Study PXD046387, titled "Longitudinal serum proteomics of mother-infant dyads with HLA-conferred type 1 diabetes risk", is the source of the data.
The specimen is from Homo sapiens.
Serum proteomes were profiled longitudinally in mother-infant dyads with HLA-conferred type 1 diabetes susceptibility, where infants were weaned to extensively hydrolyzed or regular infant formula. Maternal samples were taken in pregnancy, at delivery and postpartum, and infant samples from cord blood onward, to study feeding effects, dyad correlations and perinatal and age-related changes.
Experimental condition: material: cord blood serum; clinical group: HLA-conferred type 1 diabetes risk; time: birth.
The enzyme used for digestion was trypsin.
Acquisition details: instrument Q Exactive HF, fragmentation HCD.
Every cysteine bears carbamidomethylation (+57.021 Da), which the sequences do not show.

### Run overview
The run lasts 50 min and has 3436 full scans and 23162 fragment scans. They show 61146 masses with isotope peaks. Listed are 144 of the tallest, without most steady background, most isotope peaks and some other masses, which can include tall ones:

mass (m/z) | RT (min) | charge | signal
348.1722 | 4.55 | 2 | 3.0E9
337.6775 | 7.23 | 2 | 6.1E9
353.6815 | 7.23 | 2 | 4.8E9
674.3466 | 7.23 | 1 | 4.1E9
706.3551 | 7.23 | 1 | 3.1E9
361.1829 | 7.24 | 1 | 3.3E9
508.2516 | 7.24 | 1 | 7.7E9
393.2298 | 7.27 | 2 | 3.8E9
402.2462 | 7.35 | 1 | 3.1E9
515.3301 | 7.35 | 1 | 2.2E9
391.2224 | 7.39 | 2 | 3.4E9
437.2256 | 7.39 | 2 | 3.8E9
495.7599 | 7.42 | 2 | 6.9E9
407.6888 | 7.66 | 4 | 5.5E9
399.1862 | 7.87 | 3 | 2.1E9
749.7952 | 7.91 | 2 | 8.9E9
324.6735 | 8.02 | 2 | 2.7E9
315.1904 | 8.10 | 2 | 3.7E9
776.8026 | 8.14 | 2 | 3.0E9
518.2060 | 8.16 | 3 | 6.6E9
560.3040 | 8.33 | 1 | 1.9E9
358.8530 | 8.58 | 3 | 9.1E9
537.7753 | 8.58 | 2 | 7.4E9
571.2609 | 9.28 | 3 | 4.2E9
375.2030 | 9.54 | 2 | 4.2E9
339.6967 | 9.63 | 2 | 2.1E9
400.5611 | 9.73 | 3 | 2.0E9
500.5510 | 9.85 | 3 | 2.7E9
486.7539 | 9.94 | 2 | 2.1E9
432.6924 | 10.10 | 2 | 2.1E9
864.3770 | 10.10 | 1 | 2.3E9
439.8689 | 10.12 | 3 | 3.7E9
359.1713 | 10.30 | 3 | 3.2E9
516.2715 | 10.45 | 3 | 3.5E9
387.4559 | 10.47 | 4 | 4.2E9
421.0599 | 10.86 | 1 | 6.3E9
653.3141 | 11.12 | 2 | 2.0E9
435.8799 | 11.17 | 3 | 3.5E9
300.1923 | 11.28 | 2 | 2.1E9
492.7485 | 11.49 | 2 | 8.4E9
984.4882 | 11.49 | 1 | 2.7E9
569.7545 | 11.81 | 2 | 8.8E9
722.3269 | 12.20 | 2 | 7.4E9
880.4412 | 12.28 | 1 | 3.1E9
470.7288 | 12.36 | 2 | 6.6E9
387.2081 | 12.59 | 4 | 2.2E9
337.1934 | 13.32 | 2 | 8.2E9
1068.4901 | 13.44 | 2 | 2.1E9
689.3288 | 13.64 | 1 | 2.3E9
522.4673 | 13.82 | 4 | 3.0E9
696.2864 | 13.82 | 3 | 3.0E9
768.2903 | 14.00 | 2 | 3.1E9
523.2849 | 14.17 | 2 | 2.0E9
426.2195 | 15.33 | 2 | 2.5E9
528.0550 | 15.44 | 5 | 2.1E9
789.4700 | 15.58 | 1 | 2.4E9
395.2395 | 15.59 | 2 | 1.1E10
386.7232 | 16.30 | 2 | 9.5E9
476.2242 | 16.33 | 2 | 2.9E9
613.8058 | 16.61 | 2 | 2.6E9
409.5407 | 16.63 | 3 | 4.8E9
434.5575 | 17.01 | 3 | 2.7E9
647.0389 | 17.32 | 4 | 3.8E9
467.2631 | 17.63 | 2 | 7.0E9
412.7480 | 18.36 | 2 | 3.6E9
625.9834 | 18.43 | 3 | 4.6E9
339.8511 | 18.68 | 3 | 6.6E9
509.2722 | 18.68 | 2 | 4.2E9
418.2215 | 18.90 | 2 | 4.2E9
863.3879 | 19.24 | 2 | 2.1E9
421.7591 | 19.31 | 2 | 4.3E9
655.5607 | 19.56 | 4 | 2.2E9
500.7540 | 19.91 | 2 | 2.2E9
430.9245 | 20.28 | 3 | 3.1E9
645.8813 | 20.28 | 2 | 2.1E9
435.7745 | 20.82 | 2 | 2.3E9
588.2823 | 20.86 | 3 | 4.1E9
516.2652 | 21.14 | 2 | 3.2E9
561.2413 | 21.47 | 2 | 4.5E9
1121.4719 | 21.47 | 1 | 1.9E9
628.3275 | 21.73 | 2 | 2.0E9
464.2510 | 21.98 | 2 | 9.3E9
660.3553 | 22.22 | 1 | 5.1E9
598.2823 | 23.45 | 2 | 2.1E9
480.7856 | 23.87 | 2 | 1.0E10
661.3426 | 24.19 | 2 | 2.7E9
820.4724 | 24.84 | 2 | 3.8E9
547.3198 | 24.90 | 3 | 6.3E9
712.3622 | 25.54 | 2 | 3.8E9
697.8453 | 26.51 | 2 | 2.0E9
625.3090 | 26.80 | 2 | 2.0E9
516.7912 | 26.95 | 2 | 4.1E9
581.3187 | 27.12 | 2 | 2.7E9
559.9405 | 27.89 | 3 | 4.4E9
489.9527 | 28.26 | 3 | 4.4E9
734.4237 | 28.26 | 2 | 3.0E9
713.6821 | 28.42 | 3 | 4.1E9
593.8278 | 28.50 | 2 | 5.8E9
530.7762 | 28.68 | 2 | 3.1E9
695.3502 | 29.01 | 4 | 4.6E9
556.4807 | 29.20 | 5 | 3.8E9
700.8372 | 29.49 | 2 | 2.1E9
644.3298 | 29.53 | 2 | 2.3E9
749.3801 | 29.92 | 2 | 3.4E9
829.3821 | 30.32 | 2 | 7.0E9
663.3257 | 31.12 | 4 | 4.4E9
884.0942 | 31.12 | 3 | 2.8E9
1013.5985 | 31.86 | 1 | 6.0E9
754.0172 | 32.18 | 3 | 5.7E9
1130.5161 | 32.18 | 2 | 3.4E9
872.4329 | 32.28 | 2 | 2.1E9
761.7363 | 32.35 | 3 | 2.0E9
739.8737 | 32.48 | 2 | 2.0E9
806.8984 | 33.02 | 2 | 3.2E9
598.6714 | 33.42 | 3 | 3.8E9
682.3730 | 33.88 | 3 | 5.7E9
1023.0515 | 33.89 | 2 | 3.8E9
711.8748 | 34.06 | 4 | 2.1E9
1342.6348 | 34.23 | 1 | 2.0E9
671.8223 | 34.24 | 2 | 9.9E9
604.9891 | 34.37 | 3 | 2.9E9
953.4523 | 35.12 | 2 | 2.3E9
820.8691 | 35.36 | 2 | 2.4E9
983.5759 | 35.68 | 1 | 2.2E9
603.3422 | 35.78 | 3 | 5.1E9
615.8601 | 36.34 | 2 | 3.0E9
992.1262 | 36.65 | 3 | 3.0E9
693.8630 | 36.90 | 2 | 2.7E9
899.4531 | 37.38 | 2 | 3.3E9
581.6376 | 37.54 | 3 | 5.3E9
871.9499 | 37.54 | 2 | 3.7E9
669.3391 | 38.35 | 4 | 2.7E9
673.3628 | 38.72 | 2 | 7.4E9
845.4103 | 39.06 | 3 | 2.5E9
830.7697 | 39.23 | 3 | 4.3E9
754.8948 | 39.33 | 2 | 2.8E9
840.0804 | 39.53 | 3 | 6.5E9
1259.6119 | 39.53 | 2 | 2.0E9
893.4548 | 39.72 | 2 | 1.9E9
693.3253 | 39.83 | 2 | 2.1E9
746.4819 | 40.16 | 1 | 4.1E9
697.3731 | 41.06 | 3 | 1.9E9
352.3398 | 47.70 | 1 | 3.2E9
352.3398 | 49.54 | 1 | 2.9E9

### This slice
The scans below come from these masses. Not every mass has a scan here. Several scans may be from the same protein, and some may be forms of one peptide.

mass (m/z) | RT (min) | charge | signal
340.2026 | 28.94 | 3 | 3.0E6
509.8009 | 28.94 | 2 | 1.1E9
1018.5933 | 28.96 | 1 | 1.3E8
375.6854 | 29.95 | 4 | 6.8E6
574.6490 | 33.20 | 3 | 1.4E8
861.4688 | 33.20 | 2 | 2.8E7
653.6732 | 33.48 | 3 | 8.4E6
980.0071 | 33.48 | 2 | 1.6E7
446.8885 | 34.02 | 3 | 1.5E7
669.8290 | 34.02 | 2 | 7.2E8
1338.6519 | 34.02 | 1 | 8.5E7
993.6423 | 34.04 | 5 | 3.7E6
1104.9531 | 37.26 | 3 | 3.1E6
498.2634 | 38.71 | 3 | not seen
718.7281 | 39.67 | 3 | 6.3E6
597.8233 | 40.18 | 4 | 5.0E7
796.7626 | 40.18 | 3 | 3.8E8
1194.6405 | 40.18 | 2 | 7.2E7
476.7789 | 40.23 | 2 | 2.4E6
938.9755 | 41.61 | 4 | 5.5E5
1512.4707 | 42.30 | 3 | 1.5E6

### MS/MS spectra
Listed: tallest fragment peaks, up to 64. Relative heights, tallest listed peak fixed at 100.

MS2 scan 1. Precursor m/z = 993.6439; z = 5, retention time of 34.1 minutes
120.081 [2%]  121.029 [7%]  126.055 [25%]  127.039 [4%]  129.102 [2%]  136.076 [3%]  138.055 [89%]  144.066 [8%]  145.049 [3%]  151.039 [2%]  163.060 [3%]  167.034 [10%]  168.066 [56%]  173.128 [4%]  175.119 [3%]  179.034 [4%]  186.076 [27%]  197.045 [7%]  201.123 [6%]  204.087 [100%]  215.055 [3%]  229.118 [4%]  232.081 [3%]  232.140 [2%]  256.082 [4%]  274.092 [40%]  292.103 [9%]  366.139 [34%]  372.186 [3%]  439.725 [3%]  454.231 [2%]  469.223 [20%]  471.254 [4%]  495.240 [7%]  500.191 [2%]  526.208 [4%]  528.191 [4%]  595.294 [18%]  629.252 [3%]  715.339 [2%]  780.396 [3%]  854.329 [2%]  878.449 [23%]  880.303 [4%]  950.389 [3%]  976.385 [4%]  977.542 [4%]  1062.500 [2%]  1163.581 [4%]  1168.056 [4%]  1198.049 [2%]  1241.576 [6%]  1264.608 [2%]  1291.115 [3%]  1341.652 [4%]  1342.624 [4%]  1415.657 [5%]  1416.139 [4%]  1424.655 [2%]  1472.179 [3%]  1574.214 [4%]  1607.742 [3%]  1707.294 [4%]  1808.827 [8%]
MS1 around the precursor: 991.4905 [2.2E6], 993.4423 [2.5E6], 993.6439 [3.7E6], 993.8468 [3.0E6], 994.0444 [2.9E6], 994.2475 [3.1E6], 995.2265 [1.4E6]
Peak annotations: immonium F = 120.08, oxonium HexNAc fragment = 138.06, oxonium HexNAc fragment = 144.07, oxonium HexNAc-2H2O = 168.07, a(2) = 173.13, y(1) = 175.12, oxonium HexNAc-H2O = 186.08, b(2) = 201.12, oxonium HexNAc = 204.09, EV internal = 229.12, y(2) = 232.14, oxonium NeuAc-H2O = 274.09, oxonium NeuAc = 292.10, oxonium HexHexNAc = 366.14, b(4) = 372.19, y(8)++ = 439.73, b(5)-NH3 = 454.23, b(5) = 471.25, oxonium Hex2HexNAc = 528.19, y(5) = 595.29, b(7)-NH3 = 715.34, y(8) = 878.45, y(19)++ = 1062.50, y(22)++ = 1198.05, y(23)++ = 1241.58, y(12) = 1264.61, y(24)++ = 1291.12, y(25)++ = 1341.65, y(13) = 1424.66, y(27)++ = 1472.18, Y0++ = 1707.29, Y1++ = 1808.83
Proposed peptides:
1. SLGNVN[+1548.5448]FTVSAEALESQELCGTEVPSVPEHGR via the M+2 peak | 0.90
Protein: Alpha-2-macroglobulin (A2M, P01023)

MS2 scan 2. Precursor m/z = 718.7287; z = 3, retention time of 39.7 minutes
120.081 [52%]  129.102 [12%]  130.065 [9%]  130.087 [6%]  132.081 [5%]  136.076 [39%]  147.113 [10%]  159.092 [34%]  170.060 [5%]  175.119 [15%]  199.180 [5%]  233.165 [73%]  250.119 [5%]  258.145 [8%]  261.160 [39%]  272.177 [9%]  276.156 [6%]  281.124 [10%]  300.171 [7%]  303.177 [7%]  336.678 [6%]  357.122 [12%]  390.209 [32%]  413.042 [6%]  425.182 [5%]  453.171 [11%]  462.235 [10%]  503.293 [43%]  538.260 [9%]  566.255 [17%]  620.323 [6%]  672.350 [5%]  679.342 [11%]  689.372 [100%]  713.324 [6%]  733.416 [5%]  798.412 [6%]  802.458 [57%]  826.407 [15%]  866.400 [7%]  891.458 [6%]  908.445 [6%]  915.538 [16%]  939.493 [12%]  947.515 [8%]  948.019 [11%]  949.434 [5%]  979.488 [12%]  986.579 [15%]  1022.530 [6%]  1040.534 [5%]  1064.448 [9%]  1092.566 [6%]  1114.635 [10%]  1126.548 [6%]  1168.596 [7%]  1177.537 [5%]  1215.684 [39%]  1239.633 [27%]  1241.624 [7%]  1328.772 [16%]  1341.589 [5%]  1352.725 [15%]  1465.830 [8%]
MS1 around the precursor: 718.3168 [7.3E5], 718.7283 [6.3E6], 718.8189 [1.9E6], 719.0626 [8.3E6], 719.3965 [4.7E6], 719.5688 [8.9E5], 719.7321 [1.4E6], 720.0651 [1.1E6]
Peak annotations: immonium F = 120.08, immonium W = 159.09, y(1) = 175.12, a(2) = 233.17, b(2) = 261.16, IW-CO internal = 272.18, IW internal = 300.17, y(2) = 303.18, y(5)-NH3++ = 336.68, y(3) = 390.21, DEAH internal = 453.17, y(4) = 503.29, b(11)++ = 620.32, y(5)-NH3 = 672.35, y(5) = 689.37, a(7) = 798.41, y(6) = 802.46, b(7) = 826.41, y(7) = 915.54, b(8) = 939.49, y(16)++ = 947.52, y(16)++ 13C = 948.02, y(8) = 986.58, b(9)-H2O = 1022.53, b(9) = 1040.53, y(9) = 1114.64, b(10) = 1168.60, y(10) = 1215.68, b(11) = 1239.63, y(11) = 1328.77, b(12) = 1352.73
Proposed peptides:
1. IFIDEAHITQALIWLSQR | 0.99
Protein: Alpha-2-macroglobulin (A2M, P01023)

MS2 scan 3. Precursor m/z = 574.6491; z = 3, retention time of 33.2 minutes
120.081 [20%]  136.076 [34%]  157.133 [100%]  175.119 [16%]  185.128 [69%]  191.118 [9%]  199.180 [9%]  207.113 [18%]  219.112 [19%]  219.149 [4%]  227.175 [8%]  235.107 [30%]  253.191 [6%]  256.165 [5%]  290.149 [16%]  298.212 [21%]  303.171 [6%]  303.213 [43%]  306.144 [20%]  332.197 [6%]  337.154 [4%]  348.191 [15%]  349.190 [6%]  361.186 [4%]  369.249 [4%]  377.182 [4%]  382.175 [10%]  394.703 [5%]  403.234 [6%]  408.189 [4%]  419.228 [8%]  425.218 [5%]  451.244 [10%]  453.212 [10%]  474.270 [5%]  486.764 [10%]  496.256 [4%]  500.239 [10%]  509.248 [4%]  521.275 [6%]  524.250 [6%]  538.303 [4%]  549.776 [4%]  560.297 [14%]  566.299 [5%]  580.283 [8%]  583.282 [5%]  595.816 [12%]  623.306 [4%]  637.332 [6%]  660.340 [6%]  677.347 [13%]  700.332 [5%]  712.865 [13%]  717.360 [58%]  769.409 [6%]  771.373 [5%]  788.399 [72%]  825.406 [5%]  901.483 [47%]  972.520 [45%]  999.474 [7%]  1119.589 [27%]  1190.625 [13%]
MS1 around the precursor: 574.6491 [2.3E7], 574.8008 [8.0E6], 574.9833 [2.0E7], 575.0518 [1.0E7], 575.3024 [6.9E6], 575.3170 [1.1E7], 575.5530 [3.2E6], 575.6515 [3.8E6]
Peak annotations: immonium F = 120.08, immonium Y = 136.08, a(2) = 157.13, y(1) = 175.12, b(2) = 185.13, AF-CO internal = 191.12, LL-CO internal = 199.18, AY-CO internal = 207.11, AF internal = 219.11, LL internal = 227.18, AY internal = 235.11, ALA internal = 256.17, AFA internal = 290.15, b(3) = 298.21, y(2) = 303.21, AYA internal = 306.14, FAL internal = 332.20, LAY internal = 348.19, b(4) = 369.25, YAF internal = 382.18, y(7)++ = 394.70, AFAL internal = 403.23, LAYA internal = 419.23, y(8)++ = 451.24, AYAF internal = 453.21, y(9)++ = 486.76, y(10)++ = 560.30, y(11)++ = 595.82, y(5) = 660.34, y(12)++ = 677.35, y(6)-NH3 = 700.33, y(13)++ = 712.87, y(6) = 717.36, y(14)++ = 769.41, y(7)-NH3 = 771.37, y(7) = 788.40, y(8) = 901.48, y(9) = 972.52, y(10) = 1119.59, y(11) = 1190.63
Proposed peptides:
1. ALLAYAFALAGNQDKR | 0.99
Protein: Alpha-2-macroglobulin (A2M, P01023)

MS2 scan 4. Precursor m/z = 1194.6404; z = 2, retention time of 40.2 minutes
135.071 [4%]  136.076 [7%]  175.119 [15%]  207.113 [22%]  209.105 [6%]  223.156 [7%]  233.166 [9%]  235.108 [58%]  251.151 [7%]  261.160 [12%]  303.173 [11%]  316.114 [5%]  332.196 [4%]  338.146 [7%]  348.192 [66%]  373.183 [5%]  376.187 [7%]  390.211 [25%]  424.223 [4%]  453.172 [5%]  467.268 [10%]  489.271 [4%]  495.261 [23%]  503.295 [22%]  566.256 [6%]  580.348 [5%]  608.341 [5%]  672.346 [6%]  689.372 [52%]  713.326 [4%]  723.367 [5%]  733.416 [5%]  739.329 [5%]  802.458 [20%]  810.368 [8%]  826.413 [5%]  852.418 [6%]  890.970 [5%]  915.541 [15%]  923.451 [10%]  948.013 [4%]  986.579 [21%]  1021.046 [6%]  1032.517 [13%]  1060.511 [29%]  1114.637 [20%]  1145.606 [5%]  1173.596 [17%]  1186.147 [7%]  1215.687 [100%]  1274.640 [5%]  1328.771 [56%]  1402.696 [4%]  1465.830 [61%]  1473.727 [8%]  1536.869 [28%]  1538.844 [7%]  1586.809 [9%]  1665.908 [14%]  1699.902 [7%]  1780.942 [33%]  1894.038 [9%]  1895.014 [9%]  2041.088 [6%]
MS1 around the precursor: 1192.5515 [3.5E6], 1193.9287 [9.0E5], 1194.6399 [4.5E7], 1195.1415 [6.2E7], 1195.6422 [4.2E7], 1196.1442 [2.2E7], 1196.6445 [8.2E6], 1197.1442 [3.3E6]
Relative to scan 2, this peptide measures about 234.10 Da heavier. Shared peaks include that scan's y(4), y(5), y(6), y(7), y(8), y(9), y(10) and y(11). Shifted by that mass: scan 2's b(2) to 495.26 (b(4) here), b(7) to 1060.51 (b(9) here), b(8) to 1173.60 (b(10) here), b(9) to 1274.64 (b(11) here), b(10) to 1402.70 (b(12) here).
Peak annotations: immonium Y = 136.08, y(1) = 175.12, a(2) = 207.11, AH internal = 209.11, HI-CO internal = 223.16, IF-CO internal = 233.17, b(2) = 235.11, HI internal = 251.15, IF internal = 261.16, DEA internal = 316.11, EAH internal = 338.15, b(3) = 348.19, y(3)-NH3 = 373.18, FID internal = 376.19, y(3) = 390.21, YIF internal = 424.22, DEAH internal = 453.17, a(4) = 467.27, IFID internal = 489.27, b(4) = 495.26, y(4) = 503.30, a(5) = 580.35, b(5) = 608.34, y(5)-NH3 = 672.35, y(5) = 689.37, b(6) = 723.37, y(12)++ = 733.42, y(6) = 802.46, b(7) = 852.42, y(15)++ = 890.97, y(7) = 915.54, b(8) = 923.45, y(8) = 986.58, y(17)++ = 1021.05, a(9) = 1032.52, b(9) = 1060.51, y(9) = 1114.64, a(10) = 1145.61, b(10) = 1173.60, y(10) = 1215.69, b(11) = 1274.64, y(11) = 1328.77, b(12) = 1402.70, y(12) = 1465.83, b(13) = 1473.73, y(13) = 1536.87, b(14) = 1586.81, y(14) = 1665.91, b(15) = 1699.90, y(15) = 1780.94, y(16) = 1894.04, y(17) = 2041.09
Proposed peptides:
1. AYIFIDEAHITQALIWLSQR | 0.99
Protein: Alpha-2-macroglobulin (A2M, P01023)

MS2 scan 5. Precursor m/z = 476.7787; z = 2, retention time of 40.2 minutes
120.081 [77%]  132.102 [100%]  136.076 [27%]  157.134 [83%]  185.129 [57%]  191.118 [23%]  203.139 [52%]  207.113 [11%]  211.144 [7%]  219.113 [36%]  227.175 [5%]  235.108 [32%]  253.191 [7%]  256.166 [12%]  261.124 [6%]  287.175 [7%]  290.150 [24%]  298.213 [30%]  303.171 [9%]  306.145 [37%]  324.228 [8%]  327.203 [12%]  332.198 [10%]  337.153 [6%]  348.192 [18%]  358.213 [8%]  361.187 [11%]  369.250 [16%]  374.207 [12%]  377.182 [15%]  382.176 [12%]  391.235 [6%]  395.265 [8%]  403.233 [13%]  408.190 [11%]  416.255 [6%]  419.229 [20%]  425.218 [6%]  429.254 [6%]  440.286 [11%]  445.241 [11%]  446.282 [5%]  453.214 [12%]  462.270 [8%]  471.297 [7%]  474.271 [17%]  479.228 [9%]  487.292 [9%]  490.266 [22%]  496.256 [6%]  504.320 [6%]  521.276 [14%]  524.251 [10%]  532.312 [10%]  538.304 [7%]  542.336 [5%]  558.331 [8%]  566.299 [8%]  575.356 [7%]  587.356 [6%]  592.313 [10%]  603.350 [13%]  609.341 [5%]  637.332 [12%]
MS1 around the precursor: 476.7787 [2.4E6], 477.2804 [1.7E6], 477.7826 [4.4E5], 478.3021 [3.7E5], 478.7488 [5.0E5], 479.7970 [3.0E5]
Compared with scan 3, the neutral mass is about 769.38 Da lighter. Recurring here: scan 3's b(2), b(3) and b(4). Shifted by that mass: that scan's y(8) to 132.10 (y(1) here), y(9) to 203.14 (y(2) here).
Peak annotations: immonium F = 120.08, y(1) = 132.10, immonium Y = 136.08, a(2) = 157.13, b(2) = 185.13, AF-CO internal = 191.12, y(2) = 203.14, AY-CO internal = 207.11, AF internal = 219.11, LL internal = 227.18, AY internal = 235.11, AFA internal = 290.15, b(3) = 298.21, AYA internal = 306.15, y(3)-H2O = 332.20, LAY internal = 348.19, b(4) = 369.25, YAF internal = 382.18, y(4)-H2O = 403.23, LAYA internal = 419.23, AYAF internal = 453.21, a(5) = 504.32, b(5) = 532.31, a(6) = 575.36, b(6) = 603.35
Proposed peptides:
1. ALLAYAFAL | 0.99
Protein: Alpha-2-macroglobulin (A2M, P01023) (or a close relative)

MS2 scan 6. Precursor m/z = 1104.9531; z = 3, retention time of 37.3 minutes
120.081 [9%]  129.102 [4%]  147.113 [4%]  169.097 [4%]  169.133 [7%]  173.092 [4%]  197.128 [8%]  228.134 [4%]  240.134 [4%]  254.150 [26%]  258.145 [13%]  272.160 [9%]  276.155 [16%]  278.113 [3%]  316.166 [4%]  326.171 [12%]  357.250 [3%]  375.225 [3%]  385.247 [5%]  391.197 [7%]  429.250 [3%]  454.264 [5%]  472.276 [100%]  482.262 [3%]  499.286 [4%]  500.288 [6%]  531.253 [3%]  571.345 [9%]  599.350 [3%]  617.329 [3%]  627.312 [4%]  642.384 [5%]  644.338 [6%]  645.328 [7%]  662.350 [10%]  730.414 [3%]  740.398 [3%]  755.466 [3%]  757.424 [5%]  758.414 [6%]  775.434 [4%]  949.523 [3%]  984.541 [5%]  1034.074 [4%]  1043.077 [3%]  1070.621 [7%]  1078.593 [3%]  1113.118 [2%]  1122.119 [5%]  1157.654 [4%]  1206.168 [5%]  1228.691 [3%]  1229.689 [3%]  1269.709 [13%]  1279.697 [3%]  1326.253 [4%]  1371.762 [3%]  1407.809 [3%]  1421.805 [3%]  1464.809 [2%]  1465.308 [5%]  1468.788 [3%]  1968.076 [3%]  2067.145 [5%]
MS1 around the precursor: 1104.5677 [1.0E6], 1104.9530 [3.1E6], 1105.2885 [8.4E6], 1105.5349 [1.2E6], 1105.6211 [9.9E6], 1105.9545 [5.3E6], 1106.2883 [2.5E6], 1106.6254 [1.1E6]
Peak annotations: immonium F = 120.08, y(1)-H2O = 129.10, y(1) = 147.11, PA internal = 169.10, VP-CO internal = 169.13, b(2) = 173.09, VP internal = 197.13, LN internal = 228.13, b(3)-H2O = 254.15, y(2)-H2O = 258.15, b(3) = 272.16, y(2) = 276.16, NY internal = 278.11, PAF internal = 316.17, PVE internal = 326.17, a(4) = 357.25, y(3) = 375.23, b(4) = 385.25, LNY internal = 391.20, PAFL internal = 429.25, y(4)-H2O = 454.26, y(4) = 472.28, b(5)-NH3 = 482.26, b(5) = 499.29, PAFLA internal = 500.29, y(5) = 571.35, y(6) = 642.38, b(6)-H2O = 644.34, b(6)-NH3 = 645.33, b(6) = 662.35, y(7) = 755.47, b(7)-H2O = 757.42, b(7)-NH3 = 758.41, b(7) = 775.43, b(18)-H2O++ = 1034.07, b(18)++ = 1043.08, y(10) = 1070.62, b(19)++ = 1078.59, b(20)-H2O++ = 1113.12, b(20)++ = 1122.12, y(11) = 1157.65, b(22)++ = 1206.17, y(12) = 1228.69, y(12) 13C = 1229.69, y(23)++ = 1269.71, b(23)++ = 1279.70, y(24)++ = 1326.25, b(25)++ = 1371.76, y(26)++ = 1464.81, y(26)++ 13C = 1465.31, b(18)-H2O = 2067.15
Proposed peptides:
1. ATVLNYLPKCIRVSVQLEASPAFLAVPVEK | 0.99
Protein: Alpha-2-macroglobulin (A2M, P01023)

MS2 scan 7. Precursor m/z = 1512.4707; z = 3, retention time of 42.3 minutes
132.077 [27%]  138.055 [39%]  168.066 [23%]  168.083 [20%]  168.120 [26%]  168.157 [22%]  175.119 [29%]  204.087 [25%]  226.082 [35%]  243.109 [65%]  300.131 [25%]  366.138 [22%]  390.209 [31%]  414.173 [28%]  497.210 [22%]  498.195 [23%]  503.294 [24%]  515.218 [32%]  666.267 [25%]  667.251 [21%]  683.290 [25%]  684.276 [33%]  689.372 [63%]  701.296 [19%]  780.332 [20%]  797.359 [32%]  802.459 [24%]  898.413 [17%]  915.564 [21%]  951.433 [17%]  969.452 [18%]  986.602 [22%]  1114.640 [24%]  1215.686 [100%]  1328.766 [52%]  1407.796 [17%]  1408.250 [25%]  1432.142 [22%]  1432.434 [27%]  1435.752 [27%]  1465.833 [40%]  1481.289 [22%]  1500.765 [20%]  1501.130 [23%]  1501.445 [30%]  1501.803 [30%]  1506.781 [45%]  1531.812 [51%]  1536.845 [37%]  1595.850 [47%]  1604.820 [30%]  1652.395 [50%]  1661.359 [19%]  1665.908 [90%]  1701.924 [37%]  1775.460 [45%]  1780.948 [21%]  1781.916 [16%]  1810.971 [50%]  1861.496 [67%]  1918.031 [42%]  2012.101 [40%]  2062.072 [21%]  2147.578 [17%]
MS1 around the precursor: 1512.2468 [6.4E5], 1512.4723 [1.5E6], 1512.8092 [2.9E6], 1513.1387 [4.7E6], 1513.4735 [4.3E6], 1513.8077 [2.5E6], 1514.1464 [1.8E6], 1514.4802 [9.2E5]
Against scan 4, this peptide measures about 2147.12 Da heavier. Recurring here: scan 4's y(6), y(9), y(10), y(11), y(12), y(13), y(14) and y(15).
Peak annotations: y(1) = 175.12, b(2)-NH3 = 226.08, b(2) = 243.11, b(3) = 300.13, y(3) = 390.21, b(4) = 414.17, b(5)-H2O = 497.21, b(5)-NH3 = 498.20, y(4) = 503.29, b(5) = 515.22, b(6)-H2O = 683.29, b(6)-NH3 = 684.28, y(5) = 689.37, b(6) = 701.30, b(7)-NH3 = 797.36, y(6) = 802.46, b(8)-NH3 = 898.41, b(9)-NH3 = 969.45, y(9) = 1114.64, y(10) = 1215.69, y(11) = 1328.77, b(25)++ = 1435.75, y(12) = 1465.83, y(25)++ = 1481.29, parent-NH3+++ = 1506.78, y(26)++ = 1531.81, y(13) = 1536.85, y(27)++ = 1595.85, y(28)++ = 1652.40, y(14) = 1665.91, y(29)++ = 1701.92, y(30)++ = 1775.46, y(15) = 1780.95, b(32)++ = 1810.97, y(32)++ = 1861.50, y(33)++ = 1918.03
Proposed peptides:
1. NQGNTWLTAFVLKTFAQARAYIFIDEAHITQALIWLSQR | 0.99
Protein: Alpha-2-macroglobulin (A2M, P01023)

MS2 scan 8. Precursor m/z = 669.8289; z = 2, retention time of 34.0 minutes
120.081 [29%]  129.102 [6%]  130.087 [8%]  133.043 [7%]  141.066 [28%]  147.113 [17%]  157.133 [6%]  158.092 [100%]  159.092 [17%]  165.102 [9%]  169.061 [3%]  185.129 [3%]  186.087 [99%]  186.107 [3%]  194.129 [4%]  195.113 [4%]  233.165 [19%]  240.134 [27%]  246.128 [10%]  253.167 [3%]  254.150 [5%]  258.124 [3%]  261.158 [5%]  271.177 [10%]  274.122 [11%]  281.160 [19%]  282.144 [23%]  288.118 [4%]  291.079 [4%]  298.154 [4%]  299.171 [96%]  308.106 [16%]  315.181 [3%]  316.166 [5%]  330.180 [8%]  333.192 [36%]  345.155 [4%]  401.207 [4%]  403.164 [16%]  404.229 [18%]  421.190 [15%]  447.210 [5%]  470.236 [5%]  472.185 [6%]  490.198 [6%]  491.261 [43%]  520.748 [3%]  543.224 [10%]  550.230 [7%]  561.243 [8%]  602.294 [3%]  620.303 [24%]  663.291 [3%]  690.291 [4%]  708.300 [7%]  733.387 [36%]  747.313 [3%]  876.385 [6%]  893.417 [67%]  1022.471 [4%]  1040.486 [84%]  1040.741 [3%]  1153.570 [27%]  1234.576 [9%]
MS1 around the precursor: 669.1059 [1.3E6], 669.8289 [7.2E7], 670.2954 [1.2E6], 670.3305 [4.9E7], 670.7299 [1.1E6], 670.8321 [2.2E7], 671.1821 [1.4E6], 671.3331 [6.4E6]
Peak annotations: immonium F = 120.08, y(1)-H2O = 129.10, y(1)-NH3 = 130.09, immonium C(cam) = 133.04, y(1) = 147.11, AL-CO internal = 157.13, a(2) = 158.09, immonium W = 159.09, b(2)-NH3 = 169.06, AL internal = 185.13, b(2) = 186.09, LF-CO internal = 233.17, CL-CO internal = 246.13, AW internal = 258.12, LF internal = 261.16, a(3) = 271.18, CL internal = 274.12, b(3)-H2O = 281.16, b(3)-NH3 = 282.14, ESA internal = 288.12, b(3) = 299.17, FC internal = 308.11, y(2)-H2O = 315.18, y(2)-NH3 = 316.17, y(2) = 333.19, SAW internal = 345.16, CLE internal = 403.16, y(3) = 404.23, LFC internal = 421.19, y(7)++ = 447.21, CLES internal = 490.20, y(4) = 491.26, y(8)++ = 520.75, FCLE internal = 550.23, y(5)-H2O = 602.29, y(5) = 620.30, y(6) = 733.39, y(7)-NH3 = 876.39, y(7) = 893.42, y(8)-H2O = 1022.47, y(8) = 1040.49, y(9) = 1153.57
Proposed peptides:
1. NALFCLESAWK | 0.99
Protein: Alpha-2-macroglobulin (A2M, P01023)

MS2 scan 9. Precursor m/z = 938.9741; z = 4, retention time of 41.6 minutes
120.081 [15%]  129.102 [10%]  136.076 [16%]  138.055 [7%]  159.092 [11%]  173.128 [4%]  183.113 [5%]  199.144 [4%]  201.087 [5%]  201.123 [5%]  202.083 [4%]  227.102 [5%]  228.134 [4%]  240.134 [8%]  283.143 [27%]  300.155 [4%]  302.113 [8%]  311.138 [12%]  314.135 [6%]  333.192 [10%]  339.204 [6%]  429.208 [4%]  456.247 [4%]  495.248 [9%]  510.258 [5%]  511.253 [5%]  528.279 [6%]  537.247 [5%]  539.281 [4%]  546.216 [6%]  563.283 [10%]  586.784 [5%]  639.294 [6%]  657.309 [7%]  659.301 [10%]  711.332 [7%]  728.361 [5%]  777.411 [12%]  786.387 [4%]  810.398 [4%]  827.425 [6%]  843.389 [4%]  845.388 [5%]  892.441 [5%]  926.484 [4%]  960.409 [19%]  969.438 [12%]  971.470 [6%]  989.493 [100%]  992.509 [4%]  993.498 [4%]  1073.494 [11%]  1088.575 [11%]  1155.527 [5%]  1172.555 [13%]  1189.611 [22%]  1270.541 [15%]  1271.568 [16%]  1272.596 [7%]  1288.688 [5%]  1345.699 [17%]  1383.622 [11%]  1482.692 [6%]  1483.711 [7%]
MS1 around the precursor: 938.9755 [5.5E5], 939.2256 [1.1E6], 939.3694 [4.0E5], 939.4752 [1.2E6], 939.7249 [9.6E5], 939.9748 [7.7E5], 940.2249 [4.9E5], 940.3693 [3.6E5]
Peak annotations: immonium F = 120.08, y(1)-H2O = 129.10, immonium Y = 136.08, immonium W = 159.09, VT-CO internal = 173.13, VT-H2O internal = 183.11, VV internal = 199.14, AE internal = 201.09, VT internal = 201.12, NS internal = 202.08, PE internal = 227.10, AGV internal = 228.13, a(2) = 283.14, VAE internal = 300.16, WD internal = 302.11, b(2) = 311.14, PDT internal = 314.14, y(2) = 333.19, y(8)++ = 495.25, IWDL internal = 528.28, PETW[+31.9898] internal = 546.22, y(4) = 563.28, PDTITE internal = 657.31, PETW[+31.9898]I internal = 659.30, y(6) = 777.41, PETW[+31.9898]IW internal = 845.39, y(7) = 892.44, b(7) = 969.44, y(8) = 989.49, y(10) = 1189.61, b(9) = 1270.54, y(11) = 1288.69, y(12) = 1345.70, b(10) = 1383.62, b(11) = 1482.69
Proposed peptides:
1. YFPETW[+31.9898]IWDLVVVNSAGVAEVGVTVPDTITEWK | 0.35
Protein: Alpha-2-macroglobulin (A2M, P01023), if the peptide is right

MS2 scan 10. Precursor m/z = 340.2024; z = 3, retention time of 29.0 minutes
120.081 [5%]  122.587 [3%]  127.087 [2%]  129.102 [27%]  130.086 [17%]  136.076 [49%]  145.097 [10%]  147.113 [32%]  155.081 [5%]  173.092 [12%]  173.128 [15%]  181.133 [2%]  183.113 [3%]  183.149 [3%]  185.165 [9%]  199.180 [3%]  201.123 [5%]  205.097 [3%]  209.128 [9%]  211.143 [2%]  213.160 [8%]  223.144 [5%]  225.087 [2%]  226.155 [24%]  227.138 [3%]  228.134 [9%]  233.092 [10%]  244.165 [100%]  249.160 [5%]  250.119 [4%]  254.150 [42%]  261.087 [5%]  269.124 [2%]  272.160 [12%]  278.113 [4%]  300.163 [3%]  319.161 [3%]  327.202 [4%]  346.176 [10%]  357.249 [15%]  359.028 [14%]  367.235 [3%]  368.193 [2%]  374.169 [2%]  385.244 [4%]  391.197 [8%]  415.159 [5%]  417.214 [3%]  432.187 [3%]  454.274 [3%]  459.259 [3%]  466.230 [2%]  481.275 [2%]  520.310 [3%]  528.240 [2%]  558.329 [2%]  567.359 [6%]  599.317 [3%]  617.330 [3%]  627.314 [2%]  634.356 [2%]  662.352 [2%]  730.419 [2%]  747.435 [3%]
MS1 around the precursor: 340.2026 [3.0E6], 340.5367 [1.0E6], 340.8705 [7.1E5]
Relative to scan 6, the neutral mass is about 2294.25 Da lighter. Recurring here: that scan's b(2), b(3), b(4), b(6) and y(1). Shifted by that mass, divided by the ion's charge: that scan's y(23)++ to 122.59 (y(2)++ here).
Peak annotations: y(2)++ = 122.59, y(1)-H2O = 129.10, y(1)-NH3 = 130.09, immonium Y = 136.08, a(2) = 145.10, y(1) = 147.11, b(2)-H2O = 155.08, b(2) = 173.09, TV-CO internal = 173.13, TV-H2O internal = 183.11, LP-CO internal = 183.15, VL-CO internal = 185.17, TV internal = 201.12, LP internal = 211.14, VL internal = 213.16, y(2)-H2O = 226.16, y(2)-NH3 = 227.14, LN internal = 228.13, y(2) = 244.17, NY-CO internal = 250.12, b(3)-H2O = 254.15, b(3) = 272.16, NY internal = 278.11, VLN internal = 327.20, y(3) = 357.25, b(4)-H2O = 367.24, b(4) = 385.24, LNY internal = 391.20, b(5)-H2O = 481.28, y(4) = 520.31, y(5)-NH3 = 617.33, y(5) = 634.36, b(6) = 662.35, y(6)-NH3 = 730.42, y(6) = 747.44
Proposed peptides:
1. ATVLNYLPK | 0.99
Protein: Alpha-2-macroglobulin (A2M, P01023) (or a close relative)

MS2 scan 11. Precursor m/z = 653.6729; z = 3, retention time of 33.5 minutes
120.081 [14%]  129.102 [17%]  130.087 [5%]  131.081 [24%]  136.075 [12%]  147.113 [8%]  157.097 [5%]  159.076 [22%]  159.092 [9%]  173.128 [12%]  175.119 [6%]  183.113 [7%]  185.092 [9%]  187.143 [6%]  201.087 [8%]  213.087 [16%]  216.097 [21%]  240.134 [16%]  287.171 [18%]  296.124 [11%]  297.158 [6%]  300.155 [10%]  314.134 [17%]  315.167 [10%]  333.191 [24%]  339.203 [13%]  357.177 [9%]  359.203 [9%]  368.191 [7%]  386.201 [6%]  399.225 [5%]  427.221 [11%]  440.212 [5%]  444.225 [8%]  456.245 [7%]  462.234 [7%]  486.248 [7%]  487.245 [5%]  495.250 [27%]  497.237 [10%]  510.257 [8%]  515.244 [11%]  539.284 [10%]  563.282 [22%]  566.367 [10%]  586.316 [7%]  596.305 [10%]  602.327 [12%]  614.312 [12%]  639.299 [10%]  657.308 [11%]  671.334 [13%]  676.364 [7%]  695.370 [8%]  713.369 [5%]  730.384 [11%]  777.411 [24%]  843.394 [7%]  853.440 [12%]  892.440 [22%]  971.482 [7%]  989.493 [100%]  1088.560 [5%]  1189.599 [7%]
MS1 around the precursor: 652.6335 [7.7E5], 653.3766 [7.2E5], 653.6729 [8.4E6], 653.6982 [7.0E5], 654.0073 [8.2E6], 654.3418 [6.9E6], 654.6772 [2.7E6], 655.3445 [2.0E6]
Peak annotations: y(1)-H2O = 129.10, y(1)-NH3 = 130.09, a(2) = 131.08, y(1) = 147.11, GV internal = 157.10, b(2) = 159.08, immonium W = 159.09, PD-CO internal = 185.09, AE internal = 201.09, PD internal = 213.09, b(3) = 216.10, a(4) = 287.17, PDT-H2O internal = 296.12, b(4)-H2O = 297.16, VAE internal = 300.16, PDT internal = 314.13, b(4) = 315.17, y(2) = 333.19, GVAE internal = 357.18, b(5)-H2O = 368.19, b(5) = 386.20, VAEV internal = 399.23, y(3)-H2O = 444.23, y(3) = 462.23, y(8)-H2O++ = 486.25, y(8)++ = 495.25, b(6)-H2O = 497.24, b(6) = 515.24, y(4) = 563.28, a(7) = 586.32, b(7)-H2O = 596.31, b(7) = 614.31, PDTITE internal = 657.31, b(8) = 671.33, y(5) = 676.36, y(6) = 777.41, b(10)-H2O = 853.44, y(7) = 892.44, y(8)-H2O = 971.48, y(8) = 989.49, y(9) = 1088.56, y(10) = 1189.60
Proposed peptides:
1. SAGVAEVGVTVPDTITEWK | 0.99
Protein: Alpha-2-macroglobulin (A2M, P01023)

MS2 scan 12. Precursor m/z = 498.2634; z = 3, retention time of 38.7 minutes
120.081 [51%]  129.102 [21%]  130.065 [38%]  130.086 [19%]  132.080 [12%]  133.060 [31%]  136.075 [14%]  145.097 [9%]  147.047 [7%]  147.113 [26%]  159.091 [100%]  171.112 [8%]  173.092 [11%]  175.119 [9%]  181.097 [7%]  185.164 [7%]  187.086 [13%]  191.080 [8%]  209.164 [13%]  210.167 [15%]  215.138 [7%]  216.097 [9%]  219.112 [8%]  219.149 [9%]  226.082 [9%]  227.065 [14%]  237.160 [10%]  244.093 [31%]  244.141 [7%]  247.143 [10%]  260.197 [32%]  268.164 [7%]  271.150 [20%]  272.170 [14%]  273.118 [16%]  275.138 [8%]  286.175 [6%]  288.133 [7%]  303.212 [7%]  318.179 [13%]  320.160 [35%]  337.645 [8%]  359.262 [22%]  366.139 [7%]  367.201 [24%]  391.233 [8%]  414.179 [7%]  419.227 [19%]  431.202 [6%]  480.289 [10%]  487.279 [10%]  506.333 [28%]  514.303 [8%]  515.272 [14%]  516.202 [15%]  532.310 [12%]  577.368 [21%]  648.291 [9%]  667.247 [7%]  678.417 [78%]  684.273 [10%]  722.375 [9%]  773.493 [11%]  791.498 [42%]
Peak annotations: immonium F = 120.08, y(1)-H2O = 129.10, y(1)-NH3 = 130.09, TA-CO internal = 145.10, y(1) = 147.11, immonium W = 159.09, TA internal = 173.09, LT internal = 215.14, a(2) = 216.10, AF internal = 219.11, FV-CO internal = 219.15, b(2)-H2O = 226.08, b(2)-NH3 = 227.07, b(2) = 244.09, FV internal = 247.14, y(2) = 260.20, LTA-H2O internal = 268.16, a(3) = 273.12, LTA internal = 286.18, TW internal = 288.13, AFV internal = 318.18, TAF internal = 320.16, y(3) = 359.26, TAFV internal = 419.23, y(8)-H2O++ = 480.29, y(4) = 506.33, b(5) = 516.20, y(5) = 577.37, y(6) = 678.42, b(6)-H2O = 684.27, y(7)-H2O = 773.49, y(7) = 791.50
Proposed peptides:
1. N[+0.9840]QGNTWLTAFVLK | 0.80
2. NQ[+0.9840]GNTWLTAFVLK | 0.20
Too few site-determining ions to place the modification firmly.
Protein: Alpha-2-macroglobulin (A2M, P01023) (or a close relative)

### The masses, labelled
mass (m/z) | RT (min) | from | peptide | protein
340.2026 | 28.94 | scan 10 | ATVLNYLPK | A2M (or a close relative)
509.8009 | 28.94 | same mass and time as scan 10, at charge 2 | ATVLNYLPK | A2M (or a close relative)
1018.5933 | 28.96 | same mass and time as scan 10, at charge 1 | ATVLNYLPK | A2M (or a close relative)
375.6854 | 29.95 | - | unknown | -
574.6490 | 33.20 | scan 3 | ALLAYAFALAGNQDKR | A2M
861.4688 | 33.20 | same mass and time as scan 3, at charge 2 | ALLAYAFALAGNQDKR | A2M
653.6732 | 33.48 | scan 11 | SAGVAEVGVTVPDTITEWK | A2M
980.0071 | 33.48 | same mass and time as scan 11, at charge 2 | SAGVAEVGVTVPDTITEWK | A2M
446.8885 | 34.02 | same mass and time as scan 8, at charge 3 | NALFCLESAWK | A2M
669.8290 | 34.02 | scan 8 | NALFCLESAWK | A2M
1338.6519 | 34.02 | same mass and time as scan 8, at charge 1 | NALFCLESAWK | A2M
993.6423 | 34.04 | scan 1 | SLGNVN[+1548.5448]FTVSAEALESQELCGTEVPSVPEHGR via the M+2 peak | A2M
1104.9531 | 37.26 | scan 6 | ATVLNYLPKCIRVSVQLEASPAFLAVPVEK | A2M
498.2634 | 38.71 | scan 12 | N[+0.9840]QGNTWLTAFVLK (site uncertain) | A2M (or a close relative)
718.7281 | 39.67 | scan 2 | IFIDEAHITQALIWLSQR | A2M
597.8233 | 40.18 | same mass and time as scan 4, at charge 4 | AYIFIDEAHITQALIWLSQR | A2M
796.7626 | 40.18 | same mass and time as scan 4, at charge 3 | AYIFIDEAHITQALIWLSQR | A2M
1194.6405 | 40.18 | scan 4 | AYIFIDEAHITQALIWLSQR | A2M
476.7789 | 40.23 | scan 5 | ALLAYAFAL | A2M (or a close relative)
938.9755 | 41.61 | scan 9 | YFPETW[+31.9898]IWDLVVVNSAGVAEVGVTVPDTITEWK (only a guess) | A2M, if the peptide is right
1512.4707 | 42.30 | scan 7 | NQGNTWLTAFVLKTFAQARAYIFIDEAHITQALIWLSQR | A2M

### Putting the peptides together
- Scans 1, 2, 3, 4, 5, 6, 7, 8, 10, 11 and 12: 11 peptides of Alpha-2-macroglobulin (A2M, P01023). These scans cover residues 748-766, 812-841, 864-895, 1035-1073, 1123-1133 and 1148-1163 of its 1474 residues. 3 of the peptides could also come from a close relative. Scan 9 may belong here too.